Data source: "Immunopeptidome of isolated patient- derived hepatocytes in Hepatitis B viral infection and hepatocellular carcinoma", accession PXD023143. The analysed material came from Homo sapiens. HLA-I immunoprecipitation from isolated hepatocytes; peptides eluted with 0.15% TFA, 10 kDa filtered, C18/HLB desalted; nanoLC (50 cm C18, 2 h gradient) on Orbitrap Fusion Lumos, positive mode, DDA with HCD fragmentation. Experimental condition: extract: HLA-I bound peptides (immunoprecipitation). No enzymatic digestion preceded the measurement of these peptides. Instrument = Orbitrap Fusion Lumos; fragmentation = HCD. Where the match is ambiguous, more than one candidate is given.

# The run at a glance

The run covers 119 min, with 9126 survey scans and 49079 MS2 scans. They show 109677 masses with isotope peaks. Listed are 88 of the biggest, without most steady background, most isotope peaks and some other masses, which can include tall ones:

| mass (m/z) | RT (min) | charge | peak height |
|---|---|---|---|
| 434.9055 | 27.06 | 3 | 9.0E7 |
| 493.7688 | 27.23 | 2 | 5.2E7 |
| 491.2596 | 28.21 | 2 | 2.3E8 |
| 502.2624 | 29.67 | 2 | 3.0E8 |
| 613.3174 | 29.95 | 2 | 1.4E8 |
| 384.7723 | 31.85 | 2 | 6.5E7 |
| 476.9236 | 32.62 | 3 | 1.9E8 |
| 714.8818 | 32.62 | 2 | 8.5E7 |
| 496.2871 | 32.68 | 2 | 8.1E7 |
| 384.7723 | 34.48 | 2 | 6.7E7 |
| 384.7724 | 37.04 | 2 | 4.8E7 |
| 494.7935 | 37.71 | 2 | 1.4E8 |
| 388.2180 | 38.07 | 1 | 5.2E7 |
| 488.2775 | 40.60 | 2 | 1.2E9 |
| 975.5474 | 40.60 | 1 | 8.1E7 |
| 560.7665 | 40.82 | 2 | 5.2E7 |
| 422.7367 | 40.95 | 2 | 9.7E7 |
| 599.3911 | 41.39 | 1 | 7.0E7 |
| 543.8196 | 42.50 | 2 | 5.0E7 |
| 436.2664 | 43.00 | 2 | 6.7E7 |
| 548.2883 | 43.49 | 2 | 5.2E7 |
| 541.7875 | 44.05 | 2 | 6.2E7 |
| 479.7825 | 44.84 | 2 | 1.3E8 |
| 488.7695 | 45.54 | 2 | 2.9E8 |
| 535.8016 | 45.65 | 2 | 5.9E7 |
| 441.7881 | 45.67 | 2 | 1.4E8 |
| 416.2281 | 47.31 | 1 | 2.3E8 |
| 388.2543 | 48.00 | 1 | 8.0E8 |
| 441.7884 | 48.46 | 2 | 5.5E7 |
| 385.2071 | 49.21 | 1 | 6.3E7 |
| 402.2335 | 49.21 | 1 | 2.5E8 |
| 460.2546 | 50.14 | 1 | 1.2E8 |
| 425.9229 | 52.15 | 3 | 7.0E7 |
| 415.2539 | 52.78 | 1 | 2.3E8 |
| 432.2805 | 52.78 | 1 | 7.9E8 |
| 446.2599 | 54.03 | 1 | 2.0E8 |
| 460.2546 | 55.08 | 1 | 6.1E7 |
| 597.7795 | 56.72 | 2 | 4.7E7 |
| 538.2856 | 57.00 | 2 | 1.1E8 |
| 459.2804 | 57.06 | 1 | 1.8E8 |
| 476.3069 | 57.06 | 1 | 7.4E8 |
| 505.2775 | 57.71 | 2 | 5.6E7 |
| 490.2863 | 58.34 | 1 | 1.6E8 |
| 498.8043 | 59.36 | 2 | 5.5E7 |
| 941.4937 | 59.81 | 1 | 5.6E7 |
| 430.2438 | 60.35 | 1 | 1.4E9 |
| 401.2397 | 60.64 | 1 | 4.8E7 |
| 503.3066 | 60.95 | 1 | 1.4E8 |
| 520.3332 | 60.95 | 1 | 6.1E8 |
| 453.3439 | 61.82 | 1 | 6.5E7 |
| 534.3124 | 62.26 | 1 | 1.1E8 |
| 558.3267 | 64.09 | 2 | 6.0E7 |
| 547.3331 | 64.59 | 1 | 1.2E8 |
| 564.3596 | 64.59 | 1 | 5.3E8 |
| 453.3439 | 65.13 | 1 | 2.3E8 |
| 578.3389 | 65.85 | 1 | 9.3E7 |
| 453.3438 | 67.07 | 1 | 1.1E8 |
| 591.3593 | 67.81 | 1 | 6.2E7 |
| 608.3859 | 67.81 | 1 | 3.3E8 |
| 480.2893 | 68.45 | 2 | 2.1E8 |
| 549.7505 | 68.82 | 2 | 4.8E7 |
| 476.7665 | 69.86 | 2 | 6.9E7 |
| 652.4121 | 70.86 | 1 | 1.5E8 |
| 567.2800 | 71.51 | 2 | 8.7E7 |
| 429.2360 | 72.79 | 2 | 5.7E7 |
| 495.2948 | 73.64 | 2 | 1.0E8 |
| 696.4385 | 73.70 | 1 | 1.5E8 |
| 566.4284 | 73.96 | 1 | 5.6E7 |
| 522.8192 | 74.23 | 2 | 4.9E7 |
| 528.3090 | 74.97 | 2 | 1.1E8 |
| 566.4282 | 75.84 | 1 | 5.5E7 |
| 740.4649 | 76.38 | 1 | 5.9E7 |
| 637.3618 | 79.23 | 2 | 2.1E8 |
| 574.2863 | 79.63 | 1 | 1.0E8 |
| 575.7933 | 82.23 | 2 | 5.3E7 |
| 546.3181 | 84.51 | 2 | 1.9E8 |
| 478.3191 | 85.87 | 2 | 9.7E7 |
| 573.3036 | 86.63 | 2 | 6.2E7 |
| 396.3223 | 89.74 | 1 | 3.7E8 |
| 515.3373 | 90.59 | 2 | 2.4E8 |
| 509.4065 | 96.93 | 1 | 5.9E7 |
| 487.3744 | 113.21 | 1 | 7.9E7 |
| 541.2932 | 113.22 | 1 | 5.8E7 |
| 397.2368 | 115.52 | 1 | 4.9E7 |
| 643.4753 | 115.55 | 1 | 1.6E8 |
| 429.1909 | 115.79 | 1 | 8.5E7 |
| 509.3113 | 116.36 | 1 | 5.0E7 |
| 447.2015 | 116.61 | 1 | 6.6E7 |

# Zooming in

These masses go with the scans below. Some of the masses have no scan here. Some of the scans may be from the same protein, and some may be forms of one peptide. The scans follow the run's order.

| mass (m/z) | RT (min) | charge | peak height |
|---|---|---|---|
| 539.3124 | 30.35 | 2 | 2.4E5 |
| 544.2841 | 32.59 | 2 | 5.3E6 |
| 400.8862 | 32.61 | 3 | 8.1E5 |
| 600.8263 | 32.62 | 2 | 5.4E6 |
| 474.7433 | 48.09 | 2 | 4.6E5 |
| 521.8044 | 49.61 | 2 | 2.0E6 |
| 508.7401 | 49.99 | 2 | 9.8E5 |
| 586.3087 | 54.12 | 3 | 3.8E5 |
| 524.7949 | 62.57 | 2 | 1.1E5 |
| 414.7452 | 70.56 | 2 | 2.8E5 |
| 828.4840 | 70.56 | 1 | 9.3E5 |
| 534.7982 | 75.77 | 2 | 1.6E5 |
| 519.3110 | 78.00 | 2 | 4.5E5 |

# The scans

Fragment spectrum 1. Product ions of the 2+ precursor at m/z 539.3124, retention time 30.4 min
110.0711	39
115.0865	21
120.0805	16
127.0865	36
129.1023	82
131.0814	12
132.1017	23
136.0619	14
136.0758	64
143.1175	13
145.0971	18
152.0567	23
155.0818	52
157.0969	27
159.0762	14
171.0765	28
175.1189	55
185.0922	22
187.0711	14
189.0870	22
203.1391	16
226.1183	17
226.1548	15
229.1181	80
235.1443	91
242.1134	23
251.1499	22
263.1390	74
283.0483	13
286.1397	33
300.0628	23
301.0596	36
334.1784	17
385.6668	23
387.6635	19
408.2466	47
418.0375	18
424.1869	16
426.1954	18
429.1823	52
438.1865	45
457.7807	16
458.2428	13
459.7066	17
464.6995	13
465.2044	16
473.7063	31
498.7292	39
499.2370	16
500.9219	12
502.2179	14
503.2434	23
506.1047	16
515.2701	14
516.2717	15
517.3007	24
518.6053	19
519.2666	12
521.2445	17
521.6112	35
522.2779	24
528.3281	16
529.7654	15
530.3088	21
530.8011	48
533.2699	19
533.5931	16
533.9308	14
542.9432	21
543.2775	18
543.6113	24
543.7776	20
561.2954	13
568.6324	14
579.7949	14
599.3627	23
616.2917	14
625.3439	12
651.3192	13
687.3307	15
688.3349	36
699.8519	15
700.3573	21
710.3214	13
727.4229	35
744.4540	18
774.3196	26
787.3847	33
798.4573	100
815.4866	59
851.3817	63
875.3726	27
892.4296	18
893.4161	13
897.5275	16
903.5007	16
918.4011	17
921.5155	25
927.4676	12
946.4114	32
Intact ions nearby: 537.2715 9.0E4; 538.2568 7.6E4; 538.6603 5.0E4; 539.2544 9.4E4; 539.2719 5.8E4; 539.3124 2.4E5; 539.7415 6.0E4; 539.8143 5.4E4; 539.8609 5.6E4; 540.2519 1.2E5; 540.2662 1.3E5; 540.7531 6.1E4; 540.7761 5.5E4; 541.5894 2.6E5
Best match: YVAQATRLR
How sure: 90%
From: Heme-binding protein 1 (HEBP1, Q9NRV9)
Peak annotations:
imm(Y): 136.08
y1: 175.12
a2: 235.14
b2: 263.14
b3: 334.18
y7^2: 408.25
y8^2: 457.78
y4-NH3: 528.33
precursor-H2O^2: 530.31
precursor-NH3^2: 530.80
b5: 533.27
y5-NH3: 599.36
y6-NH3: 727.42
y6: 744.45
y7-NH3: 798.46
y7: 815.49
y8-NH3: 897.53
b8: 903.50

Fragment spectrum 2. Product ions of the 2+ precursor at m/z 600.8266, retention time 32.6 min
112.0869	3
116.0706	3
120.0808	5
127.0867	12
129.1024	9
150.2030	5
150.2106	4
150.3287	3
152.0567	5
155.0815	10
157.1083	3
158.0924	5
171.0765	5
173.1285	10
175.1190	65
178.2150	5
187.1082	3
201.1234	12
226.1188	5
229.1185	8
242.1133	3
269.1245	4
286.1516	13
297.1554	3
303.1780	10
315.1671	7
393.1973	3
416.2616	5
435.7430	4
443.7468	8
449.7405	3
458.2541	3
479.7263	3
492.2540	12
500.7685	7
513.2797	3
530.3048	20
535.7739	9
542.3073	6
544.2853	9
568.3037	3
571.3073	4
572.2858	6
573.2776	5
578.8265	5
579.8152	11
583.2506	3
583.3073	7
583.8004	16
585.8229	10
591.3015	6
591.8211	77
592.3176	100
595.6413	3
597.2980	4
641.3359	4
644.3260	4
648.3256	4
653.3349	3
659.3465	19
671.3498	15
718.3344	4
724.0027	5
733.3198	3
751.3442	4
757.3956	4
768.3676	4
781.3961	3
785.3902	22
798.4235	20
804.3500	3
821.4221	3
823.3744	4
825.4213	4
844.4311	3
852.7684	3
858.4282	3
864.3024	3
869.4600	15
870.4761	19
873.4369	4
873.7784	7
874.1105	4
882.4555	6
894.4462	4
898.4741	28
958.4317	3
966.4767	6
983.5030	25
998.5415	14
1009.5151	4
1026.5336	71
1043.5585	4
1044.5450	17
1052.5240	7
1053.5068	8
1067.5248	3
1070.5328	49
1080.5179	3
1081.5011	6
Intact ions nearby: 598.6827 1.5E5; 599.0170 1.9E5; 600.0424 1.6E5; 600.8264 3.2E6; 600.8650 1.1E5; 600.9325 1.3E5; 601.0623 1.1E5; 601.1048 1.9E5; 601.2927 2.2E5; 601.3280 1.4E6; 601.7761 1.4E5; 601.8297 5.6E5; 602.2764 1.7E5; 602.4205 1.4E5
Best match: ISNARENIQR
How sure: 99%
From: Serum amyloid A-2 protein (SAA2, P0DJI9)
Peak annotations:
imm(R-NH3): 112.09
y1-H2O: 157.11
y1-NH3: 158.09
a2: 173.13
y1: 175.12
b2: 201.12
y2-NH3: 286.15
b3-H2O: 297.16
y2: 303.18
b3: 315.17
b7^2: 393.20
y3: 416.26
y7^2: 443.75
b8^2: 449.74
y8-NH3^2: 492.25
y8^2: 500.77
y4-NH3: 513.28
y4: 530.30
y9-NH3^2: 535.77
b5: 542.31
y9^2: 544.29
precursor-H2O^2: 591.82
precursor-NH3^2: 592.32
y5-H2O: 641.34
b6-H2O: 653.33
y5: 659.35
b6: 671.35
a7: 757.40
b7-NH3: 768.37
b7: 785.39
y6-NH3: 798.42
y7-NH3: 869.46
a8: 870.48
b8: 898.47
y8-NH3: 983.50
a9: 998.54
b9-NH3: 1009.52
b9: 1026.53
y9-NH3: 1070.53

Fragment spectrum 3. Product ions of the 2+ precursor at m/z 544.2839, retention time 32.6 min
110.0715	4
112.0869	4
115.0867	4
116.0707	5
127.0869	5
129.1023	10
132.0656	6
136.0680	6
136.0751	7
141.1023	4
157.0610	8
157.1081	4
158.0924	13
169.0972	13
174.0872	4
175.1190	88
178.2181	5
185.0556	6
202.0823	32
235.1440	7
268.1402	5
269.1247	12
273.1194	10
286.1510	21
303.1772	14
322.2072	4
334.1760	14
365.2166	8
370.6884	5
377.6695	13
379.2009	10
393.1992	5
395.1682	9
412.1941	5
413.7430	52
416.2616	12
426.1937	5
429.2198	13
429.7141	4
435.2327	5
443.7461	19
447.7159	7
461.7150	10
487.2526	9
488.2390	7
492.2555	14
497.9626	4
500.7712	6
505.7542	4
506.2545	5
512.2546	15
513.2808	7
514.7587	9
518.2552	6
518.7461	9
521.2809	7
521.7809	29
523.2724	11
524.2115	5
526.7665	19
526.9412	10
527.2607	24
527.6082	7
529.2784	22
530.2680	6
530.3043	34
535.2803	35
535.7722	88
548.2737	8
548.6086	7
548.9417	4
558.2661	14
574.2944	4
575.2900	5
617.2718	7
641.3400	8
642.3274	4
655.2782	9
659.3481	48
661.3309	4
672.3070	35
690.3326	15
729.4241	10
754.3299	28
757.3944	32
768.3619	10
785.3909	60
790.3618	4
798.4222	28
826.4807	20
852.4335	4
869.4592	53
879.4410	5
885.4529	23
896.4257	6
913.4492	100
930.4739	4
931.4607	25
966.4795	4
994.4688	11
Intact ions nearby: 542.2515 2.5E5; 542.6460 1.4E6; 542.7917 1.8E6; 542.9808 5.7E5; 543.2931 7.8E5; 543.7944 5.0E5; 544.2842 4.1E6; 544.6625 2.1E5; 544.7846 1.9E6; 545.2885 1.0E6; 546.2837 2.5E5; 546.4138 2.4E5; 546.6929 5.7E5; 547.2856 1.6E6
Against scan 2, the neutral mass is about 113.09 Da lighter. Shared peaks include scan 2's y1, y2, y3, y4, y5, y7^2 and y8^2. Shifted by that mass: that scan's b3 to 202.08 (b2 here), b5 to 429.22 (b4 here), b6 to 558.27 (b5 here), b7 to 672.31 (b6 here), b8 to 785.39 (b7 here).
Best match: SNARENIQR
How sure: 99%
From: Serum amyloid A-2 protein (SAA2, P0DJI9)
Peak annotations:
imm(R-NH3): 112.09
y1-H2O: 157.11
y1-NH3: 158.09
a2: 174.09
y1: 175.12
b2-NH3: 185.06
b2: 202.08
b3: 273.12
y2-NH3: 286.15
y2: 303.18
b7^2: 393.20
b4-NH3: 412.19
y3: 416.26
b4: 429.22
y7-NH3^2: 435.23
y7^2: 443.75
y8-NH3^2: 492.26
y8^2: 500.77
y4-NH3: 513.28
a5: 530.27
y4: 530.30
precursor-H2O^2: 535.28
precursor-NH3^2: 535.77
b5: 558.27
y5-H2O: 641.34
y5-NH3: 642.33
b6-NH3: 655.28
y5: 659.35
b6: 672.31
a7: 757.39
b7-NH3: 768.36
b7: 785.39
y6-NH3: 798.42
y7-NH3: 869.46
a8: 885.45
b8-NH3: 896.43
b8: 913.45

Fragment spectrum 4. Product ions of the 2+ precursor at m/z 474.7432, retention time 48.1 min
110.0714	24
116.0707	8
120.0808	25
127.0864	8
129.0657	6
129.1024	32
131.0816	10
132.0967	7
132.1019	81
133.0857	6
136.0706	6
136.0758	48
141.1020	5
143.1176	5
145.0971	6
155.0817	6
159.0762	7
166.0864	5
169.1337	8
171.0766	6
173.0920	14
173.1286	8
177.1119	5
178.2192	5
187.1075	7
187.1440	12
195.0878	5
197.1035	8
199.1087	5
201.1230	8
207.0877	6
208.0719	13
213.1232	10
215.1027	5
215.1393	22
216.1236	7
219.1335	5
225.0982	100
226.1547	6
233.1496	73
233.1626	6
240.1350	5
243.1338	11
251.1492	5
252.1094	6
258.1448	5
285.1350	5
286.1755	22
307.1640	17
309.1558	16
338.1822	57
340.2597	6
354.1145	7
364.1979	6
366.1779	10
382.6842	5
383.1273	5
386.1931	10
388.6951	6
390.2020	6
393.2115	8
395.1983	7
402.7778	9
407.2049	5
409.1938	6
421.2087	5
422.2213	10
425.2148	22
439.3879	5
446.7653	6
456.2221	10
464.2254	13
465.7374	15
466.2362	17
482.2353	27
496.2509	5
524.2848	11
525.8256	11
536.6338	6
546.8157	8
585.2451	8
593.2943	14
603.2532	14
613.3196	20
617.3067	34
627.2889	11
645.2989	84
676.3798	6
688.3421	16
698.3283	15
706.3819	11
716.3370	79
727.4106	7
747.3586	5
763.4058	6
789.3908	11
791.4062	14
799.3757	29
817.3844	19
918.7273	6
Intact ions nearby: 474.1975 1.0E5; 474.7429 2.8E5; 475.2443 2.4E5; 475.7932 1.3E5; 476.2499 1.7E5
Best match: SHISGYATL
How sure: 99%
From: Ras-associated and pleckstrin homology domains-containing protein 1 (RAPH1, Q70E73)
Peak annotations:
imm(H): 110.07
y1: 132.10
imm(Y): 136.08
internal AT-CO: 145.10
internal AT-H2O: 155.08
internal AT: 173.09
internal IS-CO: 173.13
a2: 197.10
internal IS: 201.12
b2-H2O: 207.09
y2-H2O: 215.14
b2: 225.10
y2: 233.15
internal ISG-H2O: 240.14
internal HI: 251.15
internal ISG: 258.14
y3-H2O: 286.18
b3: 338.18
b4-H2O: 407.20
b8^2: 409.19
internal ISGY: 421.21
y8-H2O^2: 422.22
b4: 425.21
b5-H2O: 464.23
precursor-H2O^2: 465.74
precursor-H2O^2 M+1: 466.24
b5: 482.24
y6-H2O: 593.29
a6: 617.31
b6-H2O: 627.29
b6: 645.30
a7: 688.34
b7-H2O: 698.33
y7-H2O: 706.38
b7: 716.34
a8: 789.39
b8-H2O: 799.38
b8: 817.38

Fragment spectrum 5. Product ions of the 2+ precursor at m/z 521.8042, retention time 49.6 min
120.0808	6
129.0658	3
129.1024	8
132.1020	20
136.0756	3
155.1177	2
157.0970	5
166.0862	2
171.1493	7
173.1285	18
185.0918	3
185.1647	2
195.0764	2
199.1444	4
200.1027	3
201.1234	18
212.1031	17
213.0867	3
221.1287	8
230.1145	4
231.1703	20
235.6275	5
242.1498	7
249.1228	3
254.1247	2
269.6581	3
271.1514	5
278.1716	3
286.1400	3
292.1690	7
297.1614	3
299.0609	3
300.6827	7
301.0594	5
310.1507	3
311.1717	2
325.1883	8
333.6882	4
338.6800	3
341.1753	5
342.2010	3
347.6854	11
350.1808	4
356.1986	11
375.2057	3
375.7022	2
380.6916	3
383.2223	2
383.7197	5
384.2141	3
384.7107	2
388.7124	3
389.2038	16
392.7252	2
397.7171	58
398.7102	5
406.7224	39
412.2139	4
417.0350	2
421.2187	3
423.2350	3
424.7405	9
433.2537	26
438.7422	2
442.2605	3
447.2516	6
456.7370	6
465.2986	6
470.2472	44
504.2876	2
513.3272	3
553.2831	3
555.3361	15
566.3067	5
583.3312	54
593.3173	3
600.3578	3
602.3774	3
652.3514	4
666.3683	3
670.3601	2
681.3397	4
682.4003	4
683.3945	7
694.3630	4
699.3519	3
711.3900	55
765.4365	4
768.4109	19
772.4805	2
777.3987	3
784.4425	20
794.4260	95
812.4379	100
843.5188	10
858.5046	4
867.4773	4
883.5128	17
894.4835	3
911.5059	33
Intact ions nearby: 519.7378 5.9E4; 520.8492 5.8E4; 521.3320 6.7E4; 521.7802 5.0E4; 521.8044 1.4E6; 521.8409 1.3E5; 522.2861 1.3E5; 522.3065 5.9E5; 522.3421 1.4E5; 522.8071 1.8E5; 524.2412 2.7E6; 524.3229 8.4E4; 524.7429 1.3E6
Best match: NRAQIQTVI
How sure: 99%
From: Importin subunit alpha-5 (KPNA1, P52294)
Peak annotations:
y1: 132.10
internal TV-CO: 173.13
internal AQ: 200.10
internal TV: 201.12
internal QT-H2O: 212.10
internal QT: 230.11
y2: 231.17
b4^2: 235.63
internal QI: 242.15
b2-NH3: 254.12
b2: 271.15
b5^2: 292.17
b6-NH3^2: 347.69
b6^2: 356.20
b7-H2O^2: 397.72
b7^2: 406.72
b8-H2O^2: 447.25
b4: 470.25
a5: 555.34
b5-NH3: 566.31
b5: 583.33
a6: 683.39
b6-NH3: 694.36
b6: 711.39
a7: 784.44
b7-H2O: 794.43
b7: 812.44
a8: 883.51
b8-NH3: 894.48
b8: 911.51

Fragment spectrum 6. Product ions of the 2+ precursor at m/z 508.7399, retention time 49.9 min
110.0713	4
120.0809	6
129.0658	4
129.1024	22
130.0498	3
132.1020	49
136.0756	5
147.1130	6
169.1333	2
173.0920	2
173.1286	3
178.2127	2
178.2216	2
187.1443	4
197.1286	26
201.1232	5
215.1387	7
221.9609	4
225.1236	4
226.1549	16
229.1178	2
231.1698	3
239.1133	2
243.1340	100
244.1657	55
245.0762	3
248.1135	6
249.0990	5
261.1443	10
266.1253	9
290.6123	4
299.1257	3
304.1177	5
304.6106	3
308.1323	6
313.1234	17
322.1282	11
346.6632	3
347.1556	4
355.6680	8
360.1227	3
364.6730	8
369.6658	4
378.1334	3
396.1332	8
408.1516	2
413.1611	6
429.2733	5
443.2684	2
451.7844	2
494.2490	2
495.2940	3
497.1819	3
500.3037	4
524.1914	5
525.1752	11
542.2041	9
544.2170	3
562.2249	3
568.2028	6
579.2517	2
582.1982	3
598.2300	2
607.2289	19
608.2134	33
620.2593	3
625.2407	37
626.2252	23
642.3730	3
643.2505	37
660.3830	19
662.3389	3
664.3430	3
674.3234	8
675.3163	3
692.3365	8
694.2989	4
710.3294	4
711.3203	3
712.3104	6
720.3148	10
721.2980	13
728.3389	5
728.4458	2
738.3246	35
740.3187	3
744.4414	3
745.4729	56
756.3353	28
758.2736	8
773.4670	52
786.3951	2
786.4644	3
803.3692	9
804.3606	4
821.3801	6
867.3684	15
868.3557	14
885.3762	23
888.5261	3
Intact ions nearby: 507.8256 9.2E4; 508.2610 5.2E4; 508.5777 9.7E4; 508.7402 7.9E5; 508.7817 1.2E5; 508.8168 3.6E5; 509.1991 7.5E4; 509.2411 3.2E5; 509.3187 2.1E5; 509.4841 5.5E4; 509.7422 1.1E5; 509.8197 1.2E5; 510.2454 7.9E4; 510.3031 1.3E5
Best match: QHM[+15.9949]ETIEL
How sure: 99%
From: Multiple PDZ domain protein (MPDZ, O75970)
Peak annotations:
imm(H): 110.07
y1: 132.10
internal TI-CO: 187.14
internal TI-H2O: 197.13
internal TI: 215.14
y2-H2O: 243.13
b2-H2O: 248.11
b2-NH3: 249.10
y2: 261.14
b2: 266.13
b5-H2O^2: 313.12
b5^2: 322.13
internal M[+15.9949]ET-H2O: 360.12
b6-H2O^2: 369.67
internal M[+15.9949]ET: 378.13
b3-NH3: 396.13
b3: 413.16
b4-H2O: 524.19
b4-NH3: 525.18
b4: 542.20
b5-CH4SO: 579.25
b5-H2O: 625.24
b5-NH3: 626.23
b5: 643.25
b6-CH4SO: 692.34
a6: 728.34
b6-H2O: 738.32
b6: 756.34
b7-CH4SO: 821.38
b7-H2O: 867.37
b7-NH3: 868.36
b7: 885.38

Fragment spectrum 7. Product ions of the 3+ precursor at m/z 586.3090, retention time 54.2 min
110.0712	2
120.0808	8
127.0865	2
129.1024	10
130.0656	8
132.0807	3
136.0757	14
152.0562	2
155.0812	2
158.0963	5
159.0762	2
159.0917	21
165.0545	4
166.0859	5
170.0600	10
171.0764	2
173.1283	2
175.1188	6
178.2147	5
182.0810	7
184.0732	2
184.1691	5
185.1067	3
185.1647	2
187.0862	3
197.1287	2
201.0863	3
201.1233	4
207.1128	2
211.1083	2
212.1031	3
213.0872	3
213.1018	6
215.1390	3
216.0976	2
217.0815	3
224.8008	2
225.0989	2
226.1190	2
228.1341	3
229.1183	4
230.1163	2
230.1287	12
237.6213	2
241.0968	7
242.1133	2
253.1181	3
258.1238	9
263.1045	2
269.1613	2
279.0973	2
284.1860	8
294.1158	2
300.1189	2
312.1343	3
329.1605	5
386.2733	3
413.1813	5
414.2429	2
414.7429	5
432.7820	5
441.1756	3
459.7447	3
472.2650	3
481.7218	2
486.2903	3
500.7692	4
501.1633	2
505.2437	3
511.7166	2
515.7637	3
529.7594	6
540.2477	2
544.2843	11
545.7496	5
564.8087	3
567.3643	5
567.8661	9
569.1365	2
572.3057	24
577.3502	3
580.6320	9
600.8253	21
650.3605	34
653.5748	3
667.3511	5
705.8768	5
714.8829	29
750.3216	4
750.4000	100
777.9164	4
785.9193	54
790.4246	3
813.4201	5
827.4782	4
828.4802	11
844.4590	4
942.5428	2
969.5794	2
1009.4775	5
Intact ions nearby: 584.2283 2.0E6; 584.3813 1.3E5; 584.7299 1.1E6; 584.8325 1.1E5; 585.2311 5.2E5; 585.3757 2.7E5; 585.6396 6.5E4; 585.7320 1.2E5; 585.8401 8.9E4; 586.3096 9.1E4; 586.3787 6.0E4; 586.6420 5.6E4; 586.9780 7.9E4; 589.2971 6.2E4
Relative to scan 2, this peptide measures about 556.27 Da heavier. Shared peaks include scan 2's y1, y8^2 and y9^2.
Best match: WAAEVISNARENIQR
How sure: 99%
From: Serum amyloid A-2 protein (SAA2, P0DJI9)
Peak annotations:
imm(W): 159.09
internal IS-CO: 173.13
y1: 175.12
internal AE: 201.09
internal IS: 201.12
internal EV-H2O: 211.11
internal NI: 228.13
internal EV: 229.12
a2: 230.13
b2: 258.12
b3: 329.16
y8^2: 500.77
y9^2: 544.28
precursor-NH3^3: 580.63
y10^2: 600.83
y11^2: 650.36
y12-H2O^2: 705.88
y12^2: 714.88
y13^2: 750.40
y14^2: 785.92

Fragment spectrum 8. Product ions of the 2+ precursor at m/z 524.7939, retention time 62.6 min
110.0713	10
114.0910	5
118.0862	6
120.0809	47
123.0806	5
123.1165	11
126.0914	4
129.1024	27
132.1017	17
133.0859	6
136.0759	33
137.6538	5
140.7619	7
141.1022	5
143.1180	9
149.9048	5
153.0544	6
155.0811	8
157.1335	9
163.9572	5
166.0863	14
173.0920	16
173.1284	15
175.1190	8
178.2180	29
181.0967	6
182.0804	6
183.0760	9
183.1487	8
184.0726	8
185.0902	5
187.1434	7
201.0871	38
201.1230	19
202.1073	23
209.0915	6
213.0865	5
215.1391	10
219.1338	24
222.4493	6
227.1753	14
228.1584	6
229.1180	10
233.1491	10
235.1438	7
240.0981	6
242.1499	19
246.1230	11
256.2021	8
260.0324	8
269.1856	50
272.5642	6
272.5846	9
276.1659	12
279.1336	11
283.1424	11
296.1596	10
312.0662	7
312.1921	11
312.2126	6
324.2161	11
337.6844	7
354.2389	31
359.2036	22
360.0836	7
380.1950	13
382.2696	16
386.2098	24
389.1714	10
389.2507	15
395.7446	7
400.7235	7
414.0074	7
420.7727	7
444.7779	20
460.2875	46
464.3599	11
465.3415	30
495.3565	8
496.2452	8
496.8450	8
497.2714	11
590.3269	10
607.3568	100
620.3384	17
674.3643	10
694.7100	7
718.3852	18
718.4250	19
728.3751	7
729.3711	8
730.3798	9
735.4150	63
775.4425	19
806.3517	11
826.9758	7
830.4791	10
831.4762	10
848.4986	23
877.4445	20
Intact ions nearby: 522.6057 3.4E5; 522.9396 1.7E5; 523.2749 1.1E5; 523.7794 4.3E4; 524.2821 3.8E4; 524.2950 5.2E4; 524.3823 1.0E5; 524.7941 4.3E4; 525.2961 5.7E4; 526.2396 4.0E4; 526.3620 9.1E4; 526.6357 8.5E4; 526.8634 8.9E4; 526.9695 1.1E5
Best match: EALQFALTR
How sure: 99%
From: NFX1-type zinc finger-containing protein 1 (ZNFX1, Q9P2E3)
Peak annotations:
imm(F): 120.08
a2: 173.09
y1: 175.12
b2-H2O: 183.08
b2: 201.09
y2: 276.17
b3-H2O: 296.16
y6-H2O^2: 359.20
y3: 389.25
y4: 460.29
y5-NH3: 590.33
y5: 607.36
y6-NH3: 718.39
y6: 735.42
y7-NH3: 831.48
y7: 848.50

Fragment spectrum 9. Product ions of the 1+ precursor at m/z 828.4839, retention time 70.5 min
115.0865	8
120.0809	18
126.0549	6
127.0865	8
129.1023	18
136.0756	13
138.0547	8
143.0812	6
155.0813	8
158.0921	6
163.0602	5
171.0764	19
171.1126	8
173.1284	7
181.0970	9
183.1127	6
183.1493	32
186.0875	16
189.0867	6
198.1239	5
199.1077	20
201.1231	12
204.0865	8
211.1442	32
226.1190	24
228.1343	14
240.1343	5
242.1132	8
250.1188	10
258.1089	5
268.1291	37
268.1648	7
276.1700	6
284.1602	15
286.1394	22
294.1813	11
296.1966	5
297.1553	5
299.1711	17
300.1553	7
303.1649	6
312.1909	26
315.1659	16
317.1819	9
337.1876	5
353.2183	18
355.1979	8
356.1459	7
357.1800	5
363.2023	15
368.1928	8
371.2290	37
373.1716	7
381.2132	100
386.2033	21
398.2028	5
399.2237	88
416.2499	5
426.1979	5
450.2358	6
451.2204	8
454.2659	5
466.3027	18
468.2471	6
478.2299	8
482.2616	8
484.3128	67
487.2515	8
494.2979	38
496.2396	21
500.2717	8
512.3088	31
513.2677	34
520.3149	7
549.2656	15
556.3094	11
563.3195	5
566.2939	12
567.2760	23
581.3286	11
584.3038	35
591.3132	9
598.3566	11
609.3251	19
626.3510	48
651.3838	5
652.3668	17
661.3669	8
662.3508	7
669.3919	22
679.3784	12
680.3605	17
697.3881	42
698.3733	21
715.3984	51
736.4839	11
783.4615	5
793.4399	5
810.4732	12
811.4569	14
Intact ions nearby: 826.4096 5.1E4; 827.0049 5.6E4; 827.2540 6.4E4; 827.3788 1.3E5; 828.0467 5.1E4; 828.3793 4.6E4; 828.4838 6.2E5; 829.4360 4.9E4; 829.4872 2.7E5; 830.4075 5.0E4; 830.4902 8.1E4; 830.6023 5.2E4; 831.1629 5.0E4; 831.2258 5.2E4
Best match: LPTSLNAL
How sure: 85%
Other contenders: LPTSINAI (prob. 10%)
From: NFX1-type zinc finger-containing protein 1 (ZNFX1, Q9P2E3) (or a close relative)
Peak annotations (first sequence):
a2: 183.15
b2: 211.14
internal PTS-H2O: 268.13
internal PTS: 286.14
internal SLN-H2O: 297.16
y3-H2O: 299.17
b3: 312.19
internal SLN: 315.17
y3: 317.18
a4: 371.23
b4-H2O: 381.21
internal SLNA: 386.20
b4: 399.22
a5: 484.31
b5-H2O: 494.30
y5-NH3: 500.27
b5: 512.31
internal PTSLN: 513.27
internal PTSLNA: 584.30
a6: 598.36
b6-NH3: 609.33
b6: 626.35
a7: 669.39
b7-H2O: 679.38
b7-NH3: 680.36
b7: 697.39
y7-NH3: 698.37
y7: 715.40
precursor-H2O: 810.47
precursor-NH3: 811.46

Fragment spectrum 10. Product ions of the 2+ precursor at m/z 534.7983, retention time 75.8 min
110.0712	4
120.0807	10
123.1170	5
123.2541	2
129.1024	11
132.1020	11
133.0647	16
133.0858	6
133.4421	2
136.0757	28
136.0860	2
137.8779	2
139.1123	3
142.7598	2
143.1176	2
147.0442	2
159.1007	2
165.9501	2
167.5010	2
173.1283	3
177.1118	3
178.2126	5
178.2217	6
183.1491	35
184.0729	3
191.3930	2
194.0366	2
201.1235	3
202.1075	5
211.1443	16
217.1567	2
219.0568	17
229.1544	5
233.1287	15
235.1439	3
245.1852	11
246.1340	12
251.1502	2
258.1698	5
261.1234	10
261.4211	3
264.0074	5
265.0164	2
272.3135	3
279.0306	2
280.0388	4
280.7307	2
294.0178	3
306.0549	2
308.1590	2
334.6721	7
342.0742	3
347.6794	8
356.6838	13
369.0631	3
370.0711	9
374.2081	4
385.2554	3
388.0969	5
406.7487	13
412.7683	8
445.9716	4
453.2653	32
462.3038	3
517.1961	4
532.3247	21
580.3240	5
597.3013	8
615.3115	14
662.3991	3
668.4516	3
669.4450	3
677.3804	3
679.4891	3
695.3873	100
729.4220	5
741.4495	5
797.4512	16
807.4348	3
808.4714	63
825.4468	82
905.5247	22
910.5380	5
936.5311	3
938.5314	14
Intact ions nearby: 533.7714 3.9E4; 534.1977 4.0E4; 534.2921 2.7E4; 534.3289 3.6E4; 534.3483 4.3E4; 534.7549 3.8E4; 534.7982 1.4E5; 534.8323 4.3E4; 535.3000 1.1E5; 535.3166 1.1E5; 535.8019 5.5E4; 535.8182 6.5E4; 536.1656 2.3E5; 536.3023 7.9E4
Best match: YPIYFRPL
How sure: 99%
From: Small integral membrane protein 20 (SMIM20, Q8N5G0)
Peak annotations:
imm(F): 120.08
y1: 132.10
imm(Y): 136.08
y2-H2O: 211.14
y2: 229.15
a2: 233.13
b2: 261.12
b3: 374.21
y3: 385.26
y7^2: 453.27
y4: 532.32
internal IYFR: 580.32
internal PIYFR: 677.38
y5: 695.39
y6: 808.47
y7: 905.52

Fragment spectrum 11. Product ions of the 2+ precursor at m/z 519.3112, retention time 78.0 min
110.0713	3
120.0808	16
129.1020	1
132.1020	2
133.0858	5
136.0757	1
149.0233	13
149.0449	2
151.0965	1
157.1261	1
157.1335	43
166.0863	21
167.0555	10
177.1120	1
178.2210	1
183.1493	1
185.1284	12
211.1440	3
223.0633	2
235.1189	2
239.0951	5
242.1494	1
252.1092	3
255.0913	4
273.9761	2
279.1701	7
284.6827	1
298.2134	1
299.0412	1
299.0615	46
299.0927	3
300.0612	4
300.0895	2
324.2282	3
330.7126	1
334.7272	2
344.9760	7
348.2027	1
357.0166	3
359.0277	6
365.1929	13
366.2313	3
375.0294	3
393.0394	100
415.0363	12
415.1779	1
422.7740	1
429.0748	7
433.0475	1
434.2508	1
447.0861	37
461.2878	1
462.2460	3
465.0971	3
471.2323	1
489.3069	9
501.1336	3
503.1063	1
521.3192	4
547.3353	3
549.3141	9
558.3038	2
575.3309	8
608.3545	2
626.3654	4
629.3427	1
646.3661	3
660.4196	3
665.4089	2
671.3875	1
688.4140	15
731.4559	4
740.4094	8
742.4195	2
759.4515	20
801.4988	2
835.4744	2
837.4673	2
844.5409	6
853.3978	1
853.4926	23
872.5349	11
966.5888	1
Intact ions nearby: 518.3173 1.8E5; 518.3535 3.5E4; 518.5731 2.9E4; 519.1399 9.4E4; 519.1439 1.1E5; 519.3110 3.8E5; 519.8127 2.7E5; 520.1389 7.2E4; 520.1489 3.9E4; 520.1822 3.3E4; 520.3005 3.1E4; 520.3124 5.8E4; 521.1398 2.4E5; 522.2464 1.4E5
Best match: AIINHPLLF
How sure: 99%
From: Inositol 1,4,5-trisphosphate receptor-interacting protein (ITPRIP, Q8IWB1)
Peak annotations:
imm(H): 110.07
imm(F): 120.08
a2: 157.13
y1: 166.09
b2: 185.13
y2: 279.17
b3: 298.21
internal PLL: 324.23
internal HPL: 348.20
internal INH: 365.19
internal HPLL: 461.29
internal INHP: 462.25
y4: 489.31
a5: 521.32
b5: 549.31
y5: 626.37
b6-NH3: 629.34
b6: 646.37
a7: 731.46
y6: 740.41
b7-NH3: 742.42
b7: 759.45
a8: 844.54
y7: 853.49
b8: 872.53

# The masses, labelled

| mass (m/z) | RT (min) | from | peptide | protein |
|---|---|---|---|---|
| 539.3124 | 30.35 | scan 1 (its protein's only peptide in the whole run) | YVAQATRLR | HEBP1 (rests on one peptide) |
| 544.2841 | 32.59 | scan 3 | SNARENIQR | SAA2 |
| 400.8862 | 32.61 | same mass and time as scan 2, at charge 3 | ISNARENIQR | SAA2 |
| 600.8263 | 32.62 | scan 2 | ISNARENIQR | SAA2 |
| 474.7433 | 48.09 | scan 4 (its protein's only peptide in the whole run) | SHISGYATL | RAPH1 (rests on one peptide) |
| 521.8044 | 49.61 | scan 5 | NRAQIQTVI | KPNA1 |
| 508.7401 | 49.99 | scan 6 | QHM[+15.9949]ETIEL | MPDZ |
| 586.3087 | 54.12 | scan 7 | WAAEVISNARENIQR | SAA2 |
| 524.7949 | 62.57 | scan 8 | EALQFALTR | ZNFX1 |
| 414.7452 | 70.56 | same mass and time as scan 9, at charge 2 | LPTSLNAL | ZNFX1 (or a close relative) |
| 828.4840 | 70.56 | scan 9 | LPTSLNAL | ZNFX1 (or a close relative) |
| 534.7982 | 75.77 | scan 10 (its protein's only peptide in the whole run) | YPIYFRPL | SMIM20 (rests on one peptide) |
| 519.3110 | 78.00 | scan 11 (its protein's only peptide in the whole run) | AIINHPLLF | ITPRIP (rests on one peptide) |

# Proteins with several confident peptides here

- Scans 2, 3 and 7: 3 peptides of Serum amyloid A-2 protein (SAA2, P0DJI9). These scans cover residues 71-85 of its 122 residues.
- Scans 8 and 9: 2 peptides of NFX1-type zinc finger-containing protein 1 (ZNFX1, Q9P2E3). These scans cover residues 273-280 and 604-612 of its 1918 residues. 1 of the peptides could also come from a close relative.